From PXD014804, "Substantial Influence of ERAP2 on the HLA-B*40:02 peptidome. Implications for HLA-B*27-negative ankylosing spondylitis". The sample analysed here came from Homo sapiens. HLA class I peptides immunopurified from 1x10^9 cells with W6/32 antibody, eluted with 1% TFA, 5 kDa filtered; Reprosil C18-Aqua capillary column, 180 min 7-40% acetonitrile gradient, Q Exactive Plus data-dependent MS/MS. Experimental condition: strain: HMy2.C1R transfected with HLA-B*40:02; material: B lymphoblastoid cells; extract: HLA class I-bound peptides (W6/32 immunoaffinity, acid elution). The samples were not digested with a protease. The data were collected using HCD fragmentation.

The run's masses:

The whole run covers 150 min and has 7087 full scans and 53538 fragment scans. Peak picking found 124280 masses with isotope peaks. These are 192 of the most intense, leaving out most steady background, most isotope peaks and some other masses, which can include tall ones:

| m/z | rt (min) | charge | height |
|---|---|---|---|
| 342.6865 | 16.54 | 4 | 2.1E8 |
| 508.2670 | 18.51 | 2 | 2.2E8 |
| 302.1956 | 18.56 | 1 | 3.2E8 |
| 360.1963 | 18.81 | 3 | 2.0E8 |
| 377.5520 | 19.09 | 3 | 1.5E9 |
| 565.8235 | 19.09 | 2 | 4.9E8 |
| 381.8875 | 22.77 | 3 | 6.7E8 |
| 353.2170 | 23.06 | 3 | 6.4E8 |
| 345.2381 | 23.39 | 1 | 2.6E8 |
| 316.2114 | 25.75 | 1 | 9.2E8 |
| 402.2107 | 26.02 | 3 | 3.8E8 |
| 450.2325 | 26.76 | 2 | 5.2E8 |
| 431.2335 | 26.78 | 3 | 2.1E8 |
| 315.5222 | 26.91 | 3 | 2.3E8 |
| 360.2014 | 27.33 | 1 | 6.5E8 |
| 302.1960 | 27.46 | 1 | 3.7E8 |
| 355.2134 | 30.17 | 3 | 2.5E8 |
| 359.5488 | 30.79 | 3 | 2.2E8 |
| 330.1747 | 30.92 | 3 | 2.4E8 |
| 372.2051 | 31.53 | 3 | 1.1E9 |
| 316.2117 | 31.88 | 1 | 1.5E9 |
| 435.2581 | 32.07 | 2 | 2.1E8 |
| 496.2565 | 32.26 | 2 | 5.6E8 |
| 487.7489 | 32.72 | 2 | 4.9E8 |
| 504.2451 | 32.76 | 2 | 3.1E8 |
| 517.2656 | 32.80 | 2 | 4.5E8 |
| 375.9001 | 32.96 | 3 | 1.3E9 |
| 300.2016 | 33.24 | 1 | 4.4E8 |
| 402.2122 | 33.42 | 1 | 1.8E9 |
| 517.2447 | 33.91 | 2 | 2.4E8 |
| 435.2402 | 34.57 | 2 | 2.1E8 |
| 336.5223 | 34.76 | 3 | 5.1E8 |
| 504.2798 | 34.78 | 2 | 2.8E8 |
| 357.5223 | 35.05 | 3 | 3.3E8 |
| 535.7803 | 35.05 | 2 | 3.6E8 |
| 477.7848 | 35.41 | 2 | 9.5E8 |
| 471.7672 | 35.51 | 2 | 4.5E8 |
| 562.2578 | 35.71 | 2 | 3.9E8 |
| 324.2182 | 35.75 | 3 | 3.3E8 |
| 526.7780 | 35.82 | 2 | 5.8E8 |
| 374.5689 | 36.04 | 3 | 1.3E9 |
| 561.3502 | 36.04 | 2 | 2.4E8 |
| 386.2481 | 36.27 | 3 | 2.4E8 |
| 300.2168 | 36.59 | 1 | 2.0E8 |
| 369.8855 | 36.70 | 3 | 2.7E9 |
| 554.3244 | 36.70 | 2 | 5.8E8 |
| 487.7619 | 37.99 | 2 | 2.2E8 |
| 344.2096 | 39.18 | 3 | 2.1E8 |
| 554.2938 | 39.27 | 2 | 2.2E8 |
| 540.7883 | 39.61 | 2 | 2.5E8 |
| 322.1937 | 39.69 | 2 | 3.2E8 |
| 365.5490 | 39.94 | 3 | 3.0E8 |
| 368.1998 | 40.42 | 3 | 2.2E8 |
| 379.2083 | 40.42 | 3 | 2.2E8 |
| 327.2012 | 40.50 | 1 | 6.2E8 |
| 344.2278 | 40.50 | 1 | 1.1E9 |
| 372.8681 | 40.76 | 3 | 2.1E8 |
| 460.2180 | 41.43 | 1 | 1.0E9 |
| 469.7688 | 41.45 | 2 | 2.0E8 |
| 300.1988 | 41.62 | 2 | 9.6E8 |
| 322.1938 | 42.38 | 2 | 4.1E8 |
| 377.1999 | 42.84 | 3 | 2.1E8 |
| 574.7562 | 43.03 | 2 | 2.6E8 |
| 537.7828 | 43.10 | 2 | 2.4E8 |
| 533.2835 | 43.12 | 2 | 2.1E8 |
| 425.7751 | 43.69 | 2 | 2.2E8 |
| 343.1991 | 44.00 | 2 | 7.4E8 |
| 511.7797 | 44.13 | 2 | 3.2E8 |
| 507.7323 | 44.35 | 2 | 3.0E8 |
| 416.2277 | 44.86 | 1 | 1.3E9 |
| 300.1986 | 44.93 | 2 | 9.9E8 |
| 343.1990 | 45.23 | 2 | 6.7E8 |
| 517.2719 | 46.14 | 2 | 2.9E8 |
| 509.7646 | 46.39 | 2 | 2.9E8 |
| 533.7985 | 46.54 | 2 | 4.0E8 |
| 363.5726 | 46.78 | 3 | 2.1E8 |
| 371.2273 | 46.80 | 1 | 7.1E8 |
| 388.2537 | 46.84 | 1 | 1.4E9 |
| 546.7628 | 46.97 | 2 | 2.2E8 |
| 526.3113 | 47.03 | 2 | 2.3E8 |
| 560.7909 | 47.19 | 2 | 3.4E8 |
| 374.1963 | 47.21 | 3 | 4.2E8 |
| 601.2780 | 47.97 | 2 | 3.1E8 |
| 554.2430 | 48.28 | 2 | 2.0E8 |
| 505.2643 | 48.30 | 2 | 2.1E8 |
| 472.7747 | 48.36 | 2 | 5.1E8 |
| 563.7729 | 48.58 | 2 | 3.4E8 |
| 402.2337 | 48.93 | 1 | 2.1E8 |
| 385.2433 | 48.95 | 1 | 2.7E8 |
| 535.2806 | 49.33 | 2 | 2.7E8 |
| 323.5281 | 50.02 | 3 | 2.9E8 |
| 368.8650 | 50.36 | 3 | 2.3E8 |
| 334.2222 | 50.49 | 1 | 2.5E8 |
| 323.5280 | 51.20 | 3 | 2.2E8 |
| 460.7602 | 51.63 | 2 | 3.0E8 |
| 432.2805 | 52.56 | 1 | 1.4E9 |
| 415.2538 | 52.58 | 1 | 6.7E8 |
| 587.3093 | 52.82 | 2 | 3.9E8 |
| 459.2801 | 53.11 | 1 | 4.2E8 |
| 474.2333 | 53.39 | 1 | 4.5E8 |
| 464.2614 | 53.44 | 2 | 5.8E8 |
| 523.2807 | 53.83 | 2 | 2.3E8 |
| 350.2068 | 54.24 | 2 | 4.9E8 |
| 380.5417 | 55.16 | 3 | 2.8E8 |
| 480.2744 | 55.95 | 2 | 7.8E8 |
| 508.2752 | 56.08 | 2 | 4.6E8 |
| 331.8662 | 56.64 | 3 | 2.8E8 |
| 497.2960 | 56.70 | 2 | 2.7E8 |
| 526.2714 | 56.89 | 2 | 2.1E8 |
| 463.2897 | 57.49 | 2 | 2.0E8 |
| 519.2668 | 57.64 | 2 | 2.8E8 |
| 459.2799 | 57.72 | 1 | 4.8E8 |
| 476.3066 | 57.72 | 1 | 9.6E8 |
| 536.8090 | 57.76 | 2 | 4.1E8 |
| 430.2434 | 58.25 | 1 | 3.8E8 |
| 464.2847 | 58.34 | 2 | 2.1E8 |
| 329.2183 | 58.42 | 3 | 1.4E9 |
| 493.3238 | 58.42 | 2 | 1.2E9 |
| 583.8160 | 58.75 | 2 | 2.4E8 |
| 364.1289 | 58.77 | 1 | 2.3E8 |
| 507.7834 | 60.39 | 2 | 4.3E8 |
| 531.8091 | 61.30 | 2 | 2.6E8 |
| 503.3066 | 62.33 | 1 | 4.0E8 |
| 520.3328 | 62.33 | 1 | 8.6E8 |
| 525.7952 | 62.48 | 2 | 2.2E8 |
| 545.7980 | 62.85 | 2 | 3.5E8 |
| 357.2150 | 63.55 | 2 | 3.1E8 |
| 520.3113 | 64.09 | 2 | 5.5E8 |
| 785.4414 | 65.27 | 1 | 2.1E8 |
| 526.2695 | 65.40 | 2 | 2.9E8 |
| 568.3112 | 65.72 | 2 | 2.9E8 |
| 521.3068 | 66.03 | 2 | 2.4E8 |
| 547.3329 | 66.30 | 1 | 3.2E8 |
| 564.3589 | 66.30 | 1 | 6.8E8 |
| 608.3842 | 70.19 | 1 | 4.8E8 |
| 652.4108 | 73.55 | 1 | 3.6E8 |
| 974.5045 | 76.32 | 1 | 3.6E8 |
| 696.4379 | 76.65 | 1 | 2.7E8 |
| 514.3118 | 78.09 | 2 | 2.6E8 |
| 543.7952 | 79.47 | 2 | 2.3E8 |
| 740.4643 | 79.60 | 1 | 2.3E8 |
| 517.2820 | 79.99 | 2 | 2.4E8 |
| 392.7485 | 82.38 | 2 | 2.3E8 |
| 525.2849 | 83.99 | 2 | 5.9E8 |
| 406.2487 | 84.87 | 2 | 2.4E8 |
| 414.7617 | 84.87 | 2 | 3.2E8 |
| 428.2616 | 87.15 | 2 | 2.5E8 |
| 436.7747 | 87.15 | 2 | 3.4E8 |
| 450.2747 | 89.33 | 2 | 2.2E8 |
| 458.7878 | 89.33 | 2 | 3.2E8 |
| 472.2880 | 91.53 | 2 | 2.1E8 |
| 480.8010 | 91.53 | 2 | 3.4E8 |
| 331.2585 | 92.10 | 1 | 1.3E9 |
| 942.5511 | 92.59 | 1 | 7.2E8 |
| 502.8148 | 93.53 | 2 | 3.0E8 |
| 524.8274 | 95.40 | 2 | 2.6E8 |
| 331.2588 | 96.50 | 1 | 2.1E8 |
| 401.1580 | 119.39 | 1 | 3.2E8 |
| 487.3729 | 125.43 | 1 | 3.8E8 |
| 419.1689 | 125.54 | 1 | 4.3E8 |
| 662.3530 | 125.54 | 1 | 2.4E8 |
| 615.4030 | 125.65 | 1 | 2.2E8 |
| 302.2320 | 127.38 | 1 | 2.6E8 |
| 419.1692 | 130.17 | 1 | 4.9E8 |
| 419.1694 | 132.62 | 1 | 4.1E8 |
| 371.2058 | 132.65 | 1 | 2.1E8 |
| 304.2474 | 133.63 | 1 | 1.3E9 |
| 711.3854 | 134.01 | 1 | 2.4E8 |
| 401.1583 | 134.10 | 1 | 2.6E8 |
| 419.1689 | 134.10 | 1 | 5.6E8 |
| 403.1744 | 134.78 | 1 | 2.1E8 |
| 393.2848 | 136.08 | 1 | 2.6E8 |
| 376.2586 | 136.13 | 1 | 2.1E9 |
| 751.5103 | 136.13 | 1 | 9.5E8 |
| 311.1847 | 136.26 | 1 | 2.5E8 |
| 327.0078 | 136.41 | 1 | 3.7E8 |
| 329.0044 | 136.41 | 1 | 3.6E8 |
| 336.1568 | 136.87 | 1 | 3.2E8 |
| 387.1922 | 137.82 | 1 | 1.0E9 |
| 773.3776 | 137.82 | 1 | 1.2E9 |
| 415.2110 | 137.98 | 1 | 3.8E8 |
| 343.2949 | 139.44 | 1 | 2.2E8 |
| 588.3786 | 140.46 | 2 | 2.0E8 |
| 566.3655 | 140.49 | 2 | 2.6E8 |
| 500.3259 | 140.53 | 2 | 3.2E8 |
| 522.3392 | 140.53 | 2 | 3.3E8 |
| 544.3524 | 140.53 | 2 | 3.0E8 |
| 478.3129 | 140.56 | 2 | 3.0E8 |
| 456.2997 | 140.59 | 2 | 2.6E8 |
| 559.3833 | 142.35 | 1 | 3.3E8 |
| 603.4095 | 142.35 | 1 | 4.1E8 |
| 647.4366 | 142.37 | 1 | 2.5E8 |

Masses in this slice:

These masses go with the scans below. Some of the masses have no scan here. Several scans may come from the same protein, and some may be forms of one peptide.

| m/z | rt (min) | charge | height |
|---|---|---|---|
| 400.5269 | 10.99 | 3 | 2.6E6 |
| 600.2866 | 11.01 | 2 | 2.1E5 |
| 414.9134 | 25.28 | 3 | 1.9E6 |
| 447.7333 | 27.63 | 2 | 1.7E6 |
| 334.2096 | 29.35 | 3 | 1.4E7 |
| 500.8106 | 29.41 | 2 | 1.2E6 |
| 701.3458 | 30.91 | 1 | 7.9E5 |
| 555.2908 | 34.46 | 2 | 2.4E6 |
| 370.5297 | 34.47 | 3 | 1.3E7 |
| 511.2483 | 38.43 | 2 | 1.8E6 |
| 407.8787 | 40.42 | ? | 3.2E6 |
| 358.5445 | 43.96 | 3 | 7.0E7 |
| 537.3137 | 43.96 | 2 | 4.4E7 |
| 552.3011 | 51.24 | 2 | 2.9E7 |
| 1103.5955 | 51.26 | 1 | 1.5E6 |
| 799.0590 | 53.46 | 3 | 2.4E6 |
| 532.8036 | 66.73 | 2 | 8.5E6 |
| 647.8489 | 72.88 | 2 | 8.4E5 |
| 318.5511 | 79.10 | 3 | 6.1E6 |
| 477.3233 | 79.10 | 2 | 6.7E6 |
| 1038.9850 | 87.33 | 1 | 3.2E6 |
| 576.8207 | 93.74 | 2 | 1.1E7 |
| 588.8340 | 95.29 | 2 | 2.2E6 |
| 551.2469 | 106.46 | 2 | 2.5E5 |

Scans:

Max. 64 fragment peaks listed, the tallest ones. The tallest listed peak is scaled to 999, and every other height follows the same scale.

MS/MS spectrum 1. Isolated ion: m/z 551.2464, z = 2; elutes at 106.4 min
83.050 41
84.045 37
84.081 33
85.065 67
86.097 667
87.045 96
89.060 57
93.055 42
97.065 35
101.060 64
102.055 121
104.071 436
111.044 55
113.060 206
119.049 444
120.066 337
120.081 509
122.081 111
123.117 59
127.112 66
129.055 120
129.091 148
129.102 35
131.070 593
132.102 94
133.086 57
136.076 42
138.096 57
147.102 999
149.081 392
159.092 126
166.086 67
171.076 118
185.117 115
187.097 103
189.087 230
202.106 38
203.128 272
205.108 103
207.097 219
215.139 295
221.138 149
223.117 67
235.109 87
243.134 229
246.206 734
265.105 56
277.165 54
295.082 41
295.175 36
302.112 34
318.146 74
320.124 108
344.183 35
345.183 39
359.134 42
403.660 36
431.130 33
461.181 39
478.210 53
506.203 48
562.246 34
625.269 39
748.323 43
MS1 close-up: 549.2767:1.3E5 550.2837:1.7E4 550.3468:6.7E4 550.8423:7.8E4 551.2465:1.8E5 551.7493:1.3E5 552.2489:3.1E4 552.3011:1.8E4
Proposed peptide: LEWDGFFST (fairly confident)
Protein: DNA (cytosine-5)-methyltransferase 1 (DNMT1, P26358)
Annotation:
120.066: y_1
207.097: y_2
243.134: b_2
748.323: b_6
102.055: y_1-18
189.087: y_2-18
215.139: a_2
320.124: int. DGF
359.134: int. WDG
506.203: int. WDGF
84.045: imm. E-18
86.097: imm. L/I
120.081: imm. F
159.092: imm. W

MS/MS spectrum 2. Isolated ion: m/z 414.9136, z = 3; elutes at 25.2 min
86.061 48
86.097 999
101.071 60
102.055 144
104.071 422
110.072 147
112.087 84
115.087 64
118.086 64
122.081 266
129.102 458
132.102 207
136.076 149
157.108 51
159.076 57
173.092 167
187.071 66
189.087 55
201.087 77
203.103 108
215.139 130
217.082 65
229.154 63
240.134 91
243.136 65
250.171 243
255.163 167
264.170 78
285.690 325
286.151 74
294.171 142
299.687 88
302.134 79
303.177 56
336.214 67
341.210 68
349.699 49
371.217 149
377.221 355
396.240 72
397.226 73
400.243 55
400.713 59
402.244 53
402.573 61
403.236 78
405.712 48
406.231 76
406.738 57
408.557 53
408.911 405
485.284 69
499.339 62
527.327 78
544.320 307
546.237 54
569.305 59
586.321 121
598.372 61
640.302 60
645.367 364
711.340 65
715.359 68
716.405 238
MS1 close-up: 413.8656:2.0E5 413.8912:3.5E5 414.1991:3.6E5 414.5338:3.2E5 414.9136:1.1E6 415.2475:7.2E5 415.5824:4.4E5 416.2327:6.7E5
Proposed peptide: REKIATQQRL (confident)
Protein: Max-binding protein MNT (MNT, Q99583)
Annotation:
132.102: y_1
544.320: y_4
645.367: y_5
716.405: y_6
286.151: b_2
527.327: b_4
264.170: b_4(2+)
598.372: b_5
299.687: b_5(2+)
349.699: y_6-18(2+)
406.738: y_7-17(2+)
396.240: b_3-18
255.163: b_4-18(2+)
341.210: b_6-18(2+)
499.339: a_4
408.911: p-18(3+)
86.097: imm. L/I
101.071: imm. Q
102.055: imm. E
112.087: imm. R-17

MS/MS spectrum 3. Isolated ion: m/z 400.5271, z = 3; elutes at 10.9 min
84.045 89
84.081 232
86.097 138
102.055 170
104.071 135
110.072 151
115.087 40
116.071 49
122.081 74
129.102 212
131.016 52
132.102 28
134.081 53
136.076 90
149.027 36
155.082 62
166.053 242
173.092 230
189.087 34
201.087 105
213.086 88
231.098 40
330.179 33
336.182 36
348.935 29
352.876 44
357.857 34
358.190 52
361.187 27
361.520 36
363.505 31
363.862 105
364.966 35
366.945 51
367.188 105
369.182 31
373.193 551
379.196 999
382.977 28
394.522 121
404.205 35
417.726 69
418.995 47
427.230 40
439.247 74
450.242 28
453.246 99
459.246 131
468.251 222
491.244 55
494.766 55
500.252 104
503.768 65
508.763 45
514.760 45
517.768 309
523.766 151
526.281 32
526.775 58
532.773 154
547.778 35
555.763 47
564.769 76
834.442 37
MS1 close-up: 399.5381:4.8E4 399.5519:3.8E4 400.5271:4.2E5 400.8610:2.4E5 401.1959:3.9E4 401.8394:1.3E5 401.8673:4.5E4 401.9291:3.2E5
Proposed peptide: AEKRKEYEM(+15.99) (fairly confident)
Protein: DnaJ homolog subfamily C member 14 (DNAJC14, Q6Y2X3)
Annotation:
166.053: y_1
500.252: y_7(2+)
564.769: y_8(2+)
201.087: b_2
453.246: b_7(2+)
517.768: b_8(2+)
231.098: y_2-64
468.251: y_7-64(2+)
491.244: y_7-18(2+)
532.773: y_8-64(2+)
555.763: y_8-18(2+)
508.763: b_8-18(2+)
173.092: a_2
379.196: p-64(3+)
394.522: p-18(3+)
84.045: imm. E-18
84.081: imm. K-17
102.055: imm. E
136.076: imm. Y

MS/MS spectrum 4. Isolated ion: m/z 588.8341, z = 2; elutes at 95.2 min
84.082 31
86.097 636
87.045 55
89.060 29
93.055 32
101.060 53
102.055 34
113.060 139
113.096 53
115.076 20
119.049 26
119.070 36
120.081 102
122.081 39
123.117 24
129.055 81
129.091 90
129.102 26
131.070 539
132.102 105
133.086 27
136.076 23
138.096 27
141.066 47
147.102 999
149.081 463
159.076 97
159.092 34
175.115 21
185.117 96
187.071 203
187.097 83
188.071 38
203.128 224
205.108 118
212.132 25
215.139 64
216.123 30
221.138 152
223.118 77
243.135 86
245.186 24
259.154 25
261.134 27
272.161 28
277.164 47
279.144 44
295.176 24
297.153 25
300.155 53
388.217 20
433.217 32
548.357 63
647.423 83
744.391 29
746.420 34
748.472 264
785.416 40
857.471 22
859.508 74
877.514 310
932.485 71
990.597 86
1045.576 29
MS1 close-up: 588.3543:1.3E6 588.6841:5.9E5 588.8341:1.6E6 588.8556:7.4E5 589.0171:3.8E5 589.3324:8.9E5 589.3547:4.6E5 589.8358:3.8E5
Proposed peptide: GEIETVRFLL (confident)
Protein: DNA-binding protein RFXANK (RFXANK, O14593)
Annotation:
132.102: y_1
245.186: y_2
548.357: y_4
647.423: y_5
748.472: y_6
877.514: y_7
990.597: y_8
187.071: b_2
300.155: b_3
785.416: b_7
932.485: b_8
1045.576: b_9
859.508: y_7-18
159.076: a_2
272.161: a_3
86.097: imm. L/I
102.055: imm. E
120.081: imm. F

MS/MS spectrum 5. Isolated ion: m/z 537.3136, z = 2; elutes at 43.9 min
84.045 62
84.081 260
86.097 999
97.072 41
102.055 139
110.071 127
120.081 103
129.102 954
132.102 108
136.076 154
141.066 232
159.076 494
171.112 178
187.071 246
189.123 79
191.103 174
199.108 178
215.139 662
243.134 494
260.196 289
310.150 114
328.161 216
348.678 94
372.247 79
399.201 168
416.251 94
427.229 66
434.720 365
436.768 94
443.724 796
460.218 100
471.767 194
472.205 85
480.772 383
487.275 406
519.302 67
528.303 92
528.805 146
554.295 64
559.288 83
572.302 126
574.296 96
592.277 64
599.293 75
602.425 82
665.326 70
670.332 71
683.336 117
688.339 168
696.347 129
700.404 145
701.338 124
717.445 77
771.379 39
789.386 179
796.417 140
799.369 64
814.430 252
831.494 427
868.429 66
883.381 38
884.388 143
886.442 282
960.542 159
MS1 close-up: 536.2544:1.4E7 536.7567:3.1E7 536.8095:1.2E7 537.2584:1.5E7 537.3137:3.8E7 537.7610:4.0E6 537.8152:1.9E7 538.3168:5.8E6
Proposed peptide: LENDKTIKL (confident)
Protein: WD repeat-containing protein 5B (WDR5B, Q86VZ2) (or a close relative)
Annotation:
132.102: y_1
260.196: y_2
602.425: y_5
717.445: y_6
831.494: y_7
416.251: y_7(2+)
960.542: y_8
480.772: y_8(2+)
243.134: b_2
472.205: b_4
814.430: b_7
471.767: b_8(2+)
683.336: b_6-18
796.417: b_7-18
399.201: b_7-17(2+)
215.139: a_2
528.303: p-18(2+)
528.805: p-17(2+)
84.045: imm. E-18
84.081: imm. K-17
86.097: imm. L/I
102.055: imm. E

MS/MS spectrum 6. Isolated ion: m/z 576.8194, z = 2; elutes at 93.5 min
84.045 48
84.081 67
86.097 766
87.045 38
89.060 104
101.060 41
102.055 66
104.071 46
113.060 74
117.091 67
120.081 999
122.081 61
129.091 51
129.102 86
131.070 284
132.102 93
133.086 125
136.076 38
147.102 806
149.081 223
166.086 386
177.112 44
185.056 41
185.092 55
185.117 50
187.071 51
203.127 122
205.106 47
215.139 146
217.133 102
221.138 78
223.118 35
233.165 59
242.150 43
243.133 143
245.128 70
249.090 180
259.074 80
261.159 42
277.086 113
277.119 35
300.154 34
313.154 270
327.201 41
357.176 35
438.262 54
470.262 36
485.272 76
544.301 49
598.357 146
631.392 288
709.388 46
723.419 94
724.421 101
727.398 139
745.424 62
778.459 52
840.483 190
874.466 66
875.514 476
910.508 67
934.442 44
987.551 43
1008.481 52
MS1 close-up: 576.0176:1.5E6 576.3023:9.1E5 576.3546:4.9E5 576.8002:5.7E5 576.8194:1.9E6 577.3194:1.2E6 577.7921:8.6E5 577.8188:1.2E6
Proposed peptide: IEKNIELFF (confident)
Protein: DNA (cytosine-5)-methyltransferase 1 (DNMT1, P26358)
Annotation:
166.086: y_1
313.154: y_2
910.508: y_7
243.133: b_2
485.272: b_4
598.357: b_5
727.398: b_6
840.483: b_7
987.551: b_8
709.388: b_6-18
215.139: a_2
233.165: int. LF-28
261.159: int. LF
357.176: int. NIE
470.262: int. NIEL
84.045: imm. E-18
84.081: imm. K-17
86.097: imm. L/I
102.055: imm. E
120.081: imm. F

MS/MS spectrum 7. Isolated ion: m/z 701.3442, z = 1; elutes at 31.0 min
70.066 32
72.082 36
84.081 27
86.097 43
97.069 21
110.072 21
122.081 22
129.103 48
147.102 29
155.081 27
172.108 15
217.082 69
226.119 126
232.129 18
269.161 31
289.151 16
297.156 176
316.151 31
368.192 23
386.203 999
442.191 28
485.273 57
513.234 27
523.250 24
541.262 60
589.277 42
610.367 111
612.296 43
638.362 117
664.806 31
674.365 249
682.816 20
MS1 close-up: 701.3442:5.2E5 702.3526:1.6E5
Proposed peptide: SEVPGAAA (confident)
Protein: Endoplasmic reticulum membrane protein complex subunit 7 (EMC7, Q9NPA0)
Annotation:
232.129: y_3
289.151: y_4
386.203: y_5
485.273: y_6
217.082: b_2
316.151: b_3
541.262: b_6
612.296: b_7
523.250: b_6-18
155.081: int. PG
226.119: int. PGA
297.156: int. PGAA
70.066: imm. P
72.082: imm. V

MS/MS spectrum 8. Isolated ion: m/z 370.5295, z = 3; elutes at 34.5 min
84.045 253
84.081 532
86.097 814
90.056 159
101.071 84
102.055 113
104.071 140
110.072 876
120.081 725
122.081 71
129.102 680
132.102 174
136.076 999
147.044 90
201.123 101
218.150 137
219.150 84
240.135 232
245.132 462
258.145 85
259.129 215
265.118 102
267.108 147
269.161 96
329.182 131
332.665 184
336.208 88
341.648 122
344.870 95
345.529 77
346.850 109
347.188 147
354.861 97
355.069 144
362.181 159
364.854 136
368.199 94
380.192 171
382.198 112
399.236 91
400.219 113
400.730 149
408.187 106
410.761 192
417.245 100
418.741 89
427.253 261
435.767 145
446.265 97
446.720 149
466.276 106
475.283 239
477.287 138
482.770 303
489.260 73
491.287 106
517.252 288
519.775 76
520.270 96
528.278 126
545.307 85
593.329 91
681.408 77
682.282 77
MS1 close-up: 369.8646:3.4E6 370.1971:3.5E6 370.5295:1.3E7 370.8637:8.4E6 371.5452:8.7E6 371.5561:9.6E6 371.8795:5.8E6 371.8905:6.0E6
Proposed peptide: HELHFVEKA (confident)
Protein: Formin-like protein 3 (FMNL3, Q8IVF7)
Annotation:
90.056: y_1
218.150: y_2
446.265: y_4
593.329: y_5
267.108: b_2
380.192: b_3
517.252: b_4
259.129: b_4(2+)
332.665: b_5(2+)
382.198: b_6(2+)
446.720: b_7(2+)
201.123: y_2-17
329.182: y_3-18
362.181: b_3-18
489.260: a_4
364.854: p-17(3+)
84.045: imm. E-18
84.081: imm. K-17
86.097: imm. L/I
102.055: imm. E
110.072: imm. H
120.081: imm. F

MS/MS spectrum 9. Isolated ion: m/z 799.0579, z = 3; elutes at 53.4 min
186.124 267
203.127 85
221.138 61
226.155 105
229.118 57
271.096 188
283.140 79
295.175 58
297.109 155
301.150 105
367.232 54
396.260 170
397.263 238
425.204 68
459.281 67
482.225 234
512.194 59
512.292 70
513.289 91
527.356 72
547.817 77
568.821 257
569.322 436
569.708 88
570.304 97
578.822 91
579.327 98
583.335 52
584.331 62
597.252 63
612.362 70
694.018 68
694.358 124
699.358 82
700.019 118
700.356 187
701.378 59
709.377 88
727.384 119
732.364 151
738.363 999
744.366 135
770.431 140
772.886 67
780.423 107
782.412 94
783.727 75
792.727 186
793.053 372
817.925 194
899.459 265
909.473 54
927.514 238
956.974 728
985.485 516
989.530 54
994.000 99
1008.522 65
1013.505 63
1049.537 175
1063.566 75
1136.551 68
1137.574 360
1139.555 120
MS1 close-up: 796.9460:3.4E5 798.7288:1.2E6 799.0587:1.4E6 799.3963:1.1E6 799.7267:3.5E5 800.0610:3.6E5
Proposed peptide: VGPDGRLLRGHDQYAYDGKDY (fairly confident)
Protein: HLA class I histocompatibility antigen, B alpha chain (HLA-B, P01889)
Annotation:
297.109: y_2
425.204: y_3
482.225: y_4
597.252: y_5
985.485: y_16(2+)
701.378: b_13(2+)
283.140: b_6-17(2+)
226.155: a_3
793.053: p-18(3+)

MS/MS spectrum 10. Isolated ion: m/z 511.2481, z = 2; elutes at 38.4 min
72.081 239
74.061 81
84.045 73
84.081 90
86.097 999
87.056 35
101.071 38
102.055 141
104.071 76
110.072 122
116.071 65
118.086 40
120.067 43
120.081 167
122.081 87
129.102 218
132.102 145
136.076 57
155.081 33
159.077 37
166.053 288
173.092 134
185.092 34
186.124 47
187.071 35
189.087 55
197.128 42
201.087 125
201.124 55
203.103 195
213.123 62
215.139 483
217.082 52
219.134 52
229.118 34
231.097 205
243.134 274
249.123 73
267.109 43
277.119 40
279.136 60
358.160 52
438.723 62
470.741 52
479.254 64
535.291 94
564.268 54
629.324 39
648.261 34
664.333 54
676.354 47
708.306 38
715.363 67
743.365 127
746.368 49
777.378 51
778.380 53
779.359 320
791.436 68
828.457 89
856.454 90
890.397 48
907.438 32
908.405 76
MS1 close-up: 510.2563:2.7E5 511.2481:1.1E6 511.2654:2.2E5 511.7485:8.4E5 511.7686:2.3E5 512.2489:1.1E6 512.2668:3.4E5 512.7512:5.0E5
Proposed peptide: LEDEGKAM(+15.99)L (fairly confident)
Protein: Protein FAM184A (FAM184A, Q8NB25)
Annotation:
132.102: y_1
279.136: y_2
535.291: y_5
664.333: y_6
779.359: y_7
908.405: y_8
243.134: b_2
358.160: b_3
743.365: b_7
890.397: b_8
215.139: a_2
715.363: a_7
84.045: imm. E-18
84.081: imm. K-17
86.097: imm. L/I
102.055: imm. E

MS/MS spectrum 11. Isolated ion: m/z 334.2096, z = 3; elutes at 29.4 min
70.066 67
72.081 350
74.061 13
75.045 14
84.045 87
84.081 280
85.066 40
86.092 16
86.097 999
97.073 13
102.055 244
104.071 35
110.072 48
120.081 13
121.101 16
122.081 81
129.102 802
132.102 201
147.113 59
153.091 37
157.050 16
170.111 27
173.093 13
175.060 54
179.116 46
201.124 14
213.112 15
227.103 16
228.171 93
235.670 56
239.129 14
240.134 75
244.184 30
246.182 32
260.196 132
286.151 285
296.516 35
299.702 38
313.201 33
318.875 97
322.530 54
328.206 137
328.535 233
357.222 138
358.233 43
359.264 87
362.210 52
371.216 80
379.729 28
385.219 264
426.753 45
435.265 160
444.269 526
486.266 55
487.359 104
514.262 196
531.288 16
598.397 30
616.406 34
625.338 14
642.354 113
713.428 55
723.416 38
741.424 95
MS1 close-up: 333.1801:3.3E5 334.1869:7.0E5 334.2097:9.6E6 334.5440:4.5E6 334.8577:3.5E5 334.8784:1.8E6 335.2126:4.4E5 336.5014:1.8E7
Proposed peptide: REVEKVKL (confident)
Protein: Nuclear pore glycoprotein p62 (NUP62, P37198)
Annotation:
132.102: y_1
260.196: y_2
359.264: y_3
487.359: y_4
244.184: y_4(2+)
616.406: y_5
286.151: b_2
385.219: b_3
514.262: b_4
642.354: b_5
741.424: b_6
371.216: b_6(2+)
435.265: b_7(2+)
235.670: y_4-17(2+)
598.397: y_5-18
299.702: y_5-18(2+)
723.416: b_6-18
362.210: b_6-18(2+)
426.753: b_7-17(2+)
357.222: a_3
486.266: a_4
713.428: a_6
328.206: p-18(3+)
328.535: p-17(3+)
228.171: int. KV
72.081: imm. V
84.045: imm. E-18
84.081: imm. K-17
86.097: imm. L/I
102.055: imm. E

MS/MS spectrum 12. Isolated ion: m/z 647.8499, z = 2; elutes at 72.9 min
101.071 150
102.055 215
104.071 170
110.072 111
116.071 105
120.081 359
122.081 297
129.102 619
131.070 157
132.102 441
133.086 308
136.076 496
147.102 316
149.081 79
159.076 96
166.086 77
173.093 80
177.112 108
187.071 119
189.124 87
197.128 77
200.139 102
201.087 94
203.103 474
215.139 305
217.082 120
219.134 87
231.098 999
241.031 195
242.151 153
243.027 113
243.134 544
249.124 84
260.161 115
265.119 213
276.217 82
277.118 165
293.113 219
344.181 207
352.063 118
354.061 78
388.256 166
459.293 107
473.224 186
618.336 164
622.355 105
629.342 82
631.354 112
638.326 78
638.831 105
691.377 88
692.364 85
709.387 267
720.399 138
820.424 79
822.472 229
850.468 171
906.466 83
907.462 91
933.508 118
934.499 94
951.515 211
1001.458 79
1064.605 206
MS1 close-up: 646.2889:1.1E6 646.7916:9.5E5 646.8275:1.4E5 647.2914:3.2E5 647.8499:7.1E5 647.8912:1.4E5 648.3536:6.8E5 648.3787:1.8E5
Proposed peptide: TEIELSYAKQL (confident)
Protein: Formin-binding protein 1 (FNBP1, Q96RU3)
Annotation:
132.102: y_1
260.161: y_2
388.256: y_3
459.293: y_4
622.355: y_5
709.387: y_6
822.472: y_7
951.515: y_8
1064.605: y_9
231.098: b_2
344.181: b_3
473.224: b_4
242.151: y_2-18
243.134: y_2-17
691.377: y_6-18
692.364: y_6-17
933.508: y_8-18
203.103: a_2
200.139: int. AK
101.071: imm. Q
102.055: imm. E
136.076: imm. Y

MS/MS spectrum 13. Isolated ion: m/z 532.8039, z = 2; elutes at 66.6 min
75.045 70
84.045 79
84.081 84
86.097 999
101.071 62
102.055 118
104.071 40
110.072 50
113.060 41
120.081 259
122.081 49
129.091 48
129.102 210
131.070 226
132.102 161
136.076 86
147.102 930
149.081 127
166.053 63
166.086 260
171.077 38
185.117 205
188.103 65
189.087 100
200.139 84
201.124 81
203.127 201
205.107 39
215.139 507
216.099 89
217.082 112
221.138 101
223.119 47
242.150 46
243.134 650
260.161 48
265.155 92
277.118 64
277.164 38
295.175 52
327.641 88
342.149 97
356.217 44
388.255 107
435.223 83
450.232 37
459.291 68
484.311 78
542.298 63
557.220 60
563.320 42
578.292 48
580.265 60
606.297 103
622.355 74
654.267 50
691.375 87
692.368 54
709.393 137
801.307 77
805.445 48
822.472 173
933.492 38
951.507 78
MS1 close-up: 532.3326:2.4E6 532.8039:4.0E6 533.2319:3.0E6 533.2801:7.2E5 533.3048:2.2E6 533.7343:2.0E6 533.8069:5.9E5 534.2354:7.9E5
Relative to scan 12, this peptide measures about 230.09 Da lighter. The peaks in common include that scan's y_1, y_2, y_3, y_4, y_5, y_6, y_7 and y_8. Moved by the same mass: that scan's b_4 to 243.134 (b_2 here).
Proposed peptide: IELSYAKQL (confident)
Protein: Formin-binding protein 1 (FNBP1, Q96RU3)
Annotation:
132.102: y_1
260.161: y_2
388.255: y_3
459.291: y_4
622.355: y_5
709.393: y_6
822.472: y_7
951.507: y_8
243.134: b_2
356.217: b_3
805.445: b_7
242.150: y_2-18
691.375: y_6-18
692.368: y_6-17
215.139: a_2
435.223: int. LSYA
450.232: int. SYAK
84.045: imm. E-18
84.081: imm. K-17
86.097: imm. L/I
101.071: imm. Q
102.055: imm. E
136.076: imm. Y

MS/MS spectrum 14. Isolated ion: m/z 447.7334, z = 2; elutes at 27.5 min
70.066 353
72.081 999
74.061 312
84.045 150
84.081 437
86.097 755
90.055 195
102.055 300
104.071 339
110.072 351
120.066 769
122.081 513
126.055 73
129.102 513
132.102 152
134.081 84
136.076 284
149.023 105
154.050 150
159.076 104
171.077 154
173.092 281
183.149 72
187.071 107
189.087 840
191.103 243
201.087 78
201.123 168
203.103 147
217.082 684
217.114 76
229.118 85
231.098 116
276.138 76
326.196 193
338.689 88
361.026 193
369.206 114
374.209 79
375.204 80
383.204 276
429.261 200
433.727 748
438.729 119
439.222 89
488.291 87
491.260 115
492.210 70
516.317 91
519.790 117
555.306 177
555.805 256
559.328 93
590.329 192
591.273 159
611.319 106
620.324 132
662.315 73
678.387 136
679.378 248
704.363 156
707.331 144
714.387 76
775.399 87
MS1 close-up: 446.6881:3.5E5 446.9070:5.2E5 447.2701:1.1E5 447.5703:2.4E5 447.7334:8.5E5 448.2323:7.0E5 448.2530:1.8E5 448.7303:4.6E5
Proposed peptide: SEM(+15.99)KVLAT (confident)
Protein: Formin-binding protein 1 (FNBP1, Q96RU3)
Annotation:
120.066: y_1
191.103: y_2
678.387: y_6
217.082: b_2
492.210: b_4
591.273: b_5
704.363: b_6
775.399: b_7
102.055: y_1-18
173.092: y_2-18
189.087: a_2
438.729: p-18(2+)
439.222: p-17(2+)
375.204: int. M(+15.99)KV
488.291: int. M(+15.99)KVL
72.081: imm. V
74.061: imm. T
84.045: imm. E-18
84.081: imm. K-17
86.097: imm. L/I

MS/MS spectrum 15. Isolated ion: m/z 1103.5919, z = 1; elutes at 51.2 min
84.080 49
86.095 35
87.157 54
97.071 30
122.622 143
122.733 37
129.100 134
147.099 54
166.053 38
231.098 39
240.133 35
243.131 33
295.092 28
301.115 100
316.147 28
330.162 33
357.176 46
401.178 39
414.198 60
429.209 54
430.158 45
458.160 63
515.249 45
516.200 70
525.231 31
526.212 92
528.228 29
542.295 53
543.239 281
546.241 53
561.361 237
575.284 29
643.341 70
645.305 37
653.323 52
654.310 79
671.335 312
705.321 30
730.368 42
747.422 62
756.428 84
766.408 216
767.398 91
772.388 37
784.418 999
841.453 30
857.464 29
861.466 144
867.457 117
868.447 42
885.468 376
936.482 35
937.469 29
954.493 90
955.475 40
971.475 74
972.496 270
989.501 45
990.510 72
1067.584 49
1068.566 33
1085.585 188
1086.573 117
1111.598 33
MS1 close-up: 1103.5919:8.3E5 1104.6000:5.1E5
Proposed peptide: IENGEKITSL (confident)
Protein: Nuclear pore glycoprotein p62 (NUP62, P37198)
Annotation:
561.361: y_5
747.422: y_7
861.466: y_8
990.510: y_9
243.131: b_2
357.176: b_3
414.198: b_4
543.239: b_5
671.335: b_6
784.418: b_7
885.468: b_8
972.496: b_9
525.231: b_5-18
526.212: b_5-17
653.323: b_6-18
654.310: b_6-17
766.408: b_7-18
767.398: b_7-17
867.457: b_8-18
868.447: b_8-17
954.493: b_9-18
955.475: b_9-17
643.341: a_6
756.428: a_7
1085.585: p-18
1086.573: p-17
301.115: int. ENG
429.209: int. NGEK
430.158: int. ENGE
84.080: imm. K-17
86.095: imm. L/I

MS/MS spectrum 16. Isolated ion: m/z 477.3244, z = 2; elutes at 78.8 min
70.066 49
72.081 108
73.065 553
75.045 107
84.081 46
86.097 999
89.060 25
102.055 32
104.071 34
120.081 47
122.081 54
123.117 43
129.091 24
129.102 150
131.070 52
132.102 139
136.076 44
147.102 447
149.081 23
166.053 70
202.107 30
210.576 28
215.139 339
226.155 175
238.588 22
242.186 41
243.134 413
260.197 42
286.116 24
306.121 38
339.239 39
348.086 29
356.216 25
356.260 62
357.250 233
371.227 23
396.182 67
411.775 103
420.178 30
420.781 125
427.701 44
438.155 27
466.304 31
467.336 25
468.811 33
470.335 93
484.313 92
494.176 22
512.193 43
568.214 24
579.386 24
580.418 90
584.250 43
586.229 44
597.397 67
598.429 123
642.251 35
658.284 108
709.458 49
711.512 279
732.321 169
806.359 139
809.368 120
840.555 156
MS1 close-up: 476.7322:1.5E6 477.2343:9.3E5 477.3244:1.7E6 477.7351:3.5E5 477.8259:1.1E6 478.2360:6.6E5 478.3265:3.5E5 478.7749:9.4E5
Proposed peptide: IEIKLPKL (confident)
Protein: DNA (cytosine-5)-methyltransferase 1 (DNMT1, P26358)
Annotation:
132.102: y_1
260.197: y_2
357.250: y_3
470.335: y_4
598.429: y_5
711.512: y_6
356.260: y_6(2+)
840.555: y_7
420.781: y_7(2+)
243.134: b_2
356.216: b_3
484.313: b_4
597.397: b_5
411.775: b_7(2+)
242.186: y_2-18
339.239: y_3-18
466.304: b_4-18
579.386: b_5-18
215.139: a_2
468.811: p-17(2+)
226.155: int. PK
371.227: int. EIK
467.336: int. KLPK
70.066: imm. P
84.081: imm. K-17
86.097: imm. L/I
102.055: imm. E

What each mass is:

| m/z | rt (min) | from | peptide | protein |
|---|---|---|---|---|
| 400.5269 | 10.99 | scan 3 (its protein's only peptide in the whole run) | AEKRKEYEM(+15.99) | DNAJC14 (rests on one peptide) |
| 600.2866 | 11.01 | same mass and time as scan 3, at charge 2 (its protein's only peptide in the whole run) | AEKRKEYEM(+15.99) | DNAJC14 (rests on one peptide) |
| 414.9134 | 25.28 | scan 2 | REKIATQQRL | MNT |
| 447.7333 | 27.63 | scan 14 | SEM(+15.99)KVLAT | FNBP1 |
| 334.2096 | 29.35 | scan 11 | REVEKVKL | NUP62 |
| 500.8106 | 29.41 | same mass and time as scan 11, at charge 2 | REVEKVKL | NUP62 |
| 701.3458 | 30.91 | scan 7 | SEVPGAAA | EMC7 |
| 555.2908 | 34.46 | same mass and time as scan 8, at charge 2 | HELHFVEKA | FMNL3 |
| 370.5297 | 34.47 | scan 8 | HELHFVEKA | FMNL3 |
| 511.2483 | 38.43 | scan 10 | LEDEGKAM(+15.99)L | FAM184A |
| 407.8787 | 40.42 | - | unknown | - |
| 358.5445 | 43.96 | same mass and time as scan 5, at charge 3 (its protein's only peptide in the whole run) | LENDKTIKL | WDR5B (or a close relative) (rests on one peptide) |
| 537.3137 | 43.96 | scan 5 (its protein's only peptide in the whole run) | LENDKTIKL | WDR5B (or a close relative) (rests on one peptide) |
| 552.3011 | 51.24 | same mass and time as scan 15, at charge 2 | IENGEKITSL | NUP62 |
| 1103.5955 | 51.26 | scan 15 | IENGEKITSL | NUP62 |
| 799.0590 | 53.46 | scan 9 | VGPDGRLLRGHDQYAYDGKDY | HLA-B |
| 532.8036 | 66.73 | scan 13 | IELSYAKQL | FNBP1 |
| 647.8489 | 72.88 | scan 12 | TEIELSYAKQL | FNBP1 |
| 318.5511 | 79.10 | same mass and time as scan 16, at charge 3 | IEIKLPKL | DNMT1 |
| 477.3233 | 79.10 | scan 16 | IEIKLPKL | DNMT1 |
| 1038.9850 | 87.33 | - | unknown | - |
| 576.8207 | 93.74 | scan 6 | IEKNIELFF | DNMT1 |
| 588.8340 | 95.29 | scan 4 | GEIETVRFLL | RFXANK |
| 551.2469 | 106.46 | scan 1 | LEWDGFFST | DNMT1 |

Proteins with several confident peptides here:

- Scans 1, 6 and 16: 3 peptides of DNA (cytosine-5)-methyltransferase 1 (DNMT1, P26358). These scans cover residues 427-435, 1132-1139 and 1517-1525 of its 1616 residues.
- Scans 11 and 15: 2 peptides of Nuclear pore glycoprotein p62 (NUP62, P37198). These scans cover residues 366-375 and 377-384 of its 522 residues.
- Scans 12, 13 and 14: 3 peptides of Formin-binding protein 1 (FNBP1, Q96RU3). These scans cover residues 36-46 and 530-537 of its 617 residues.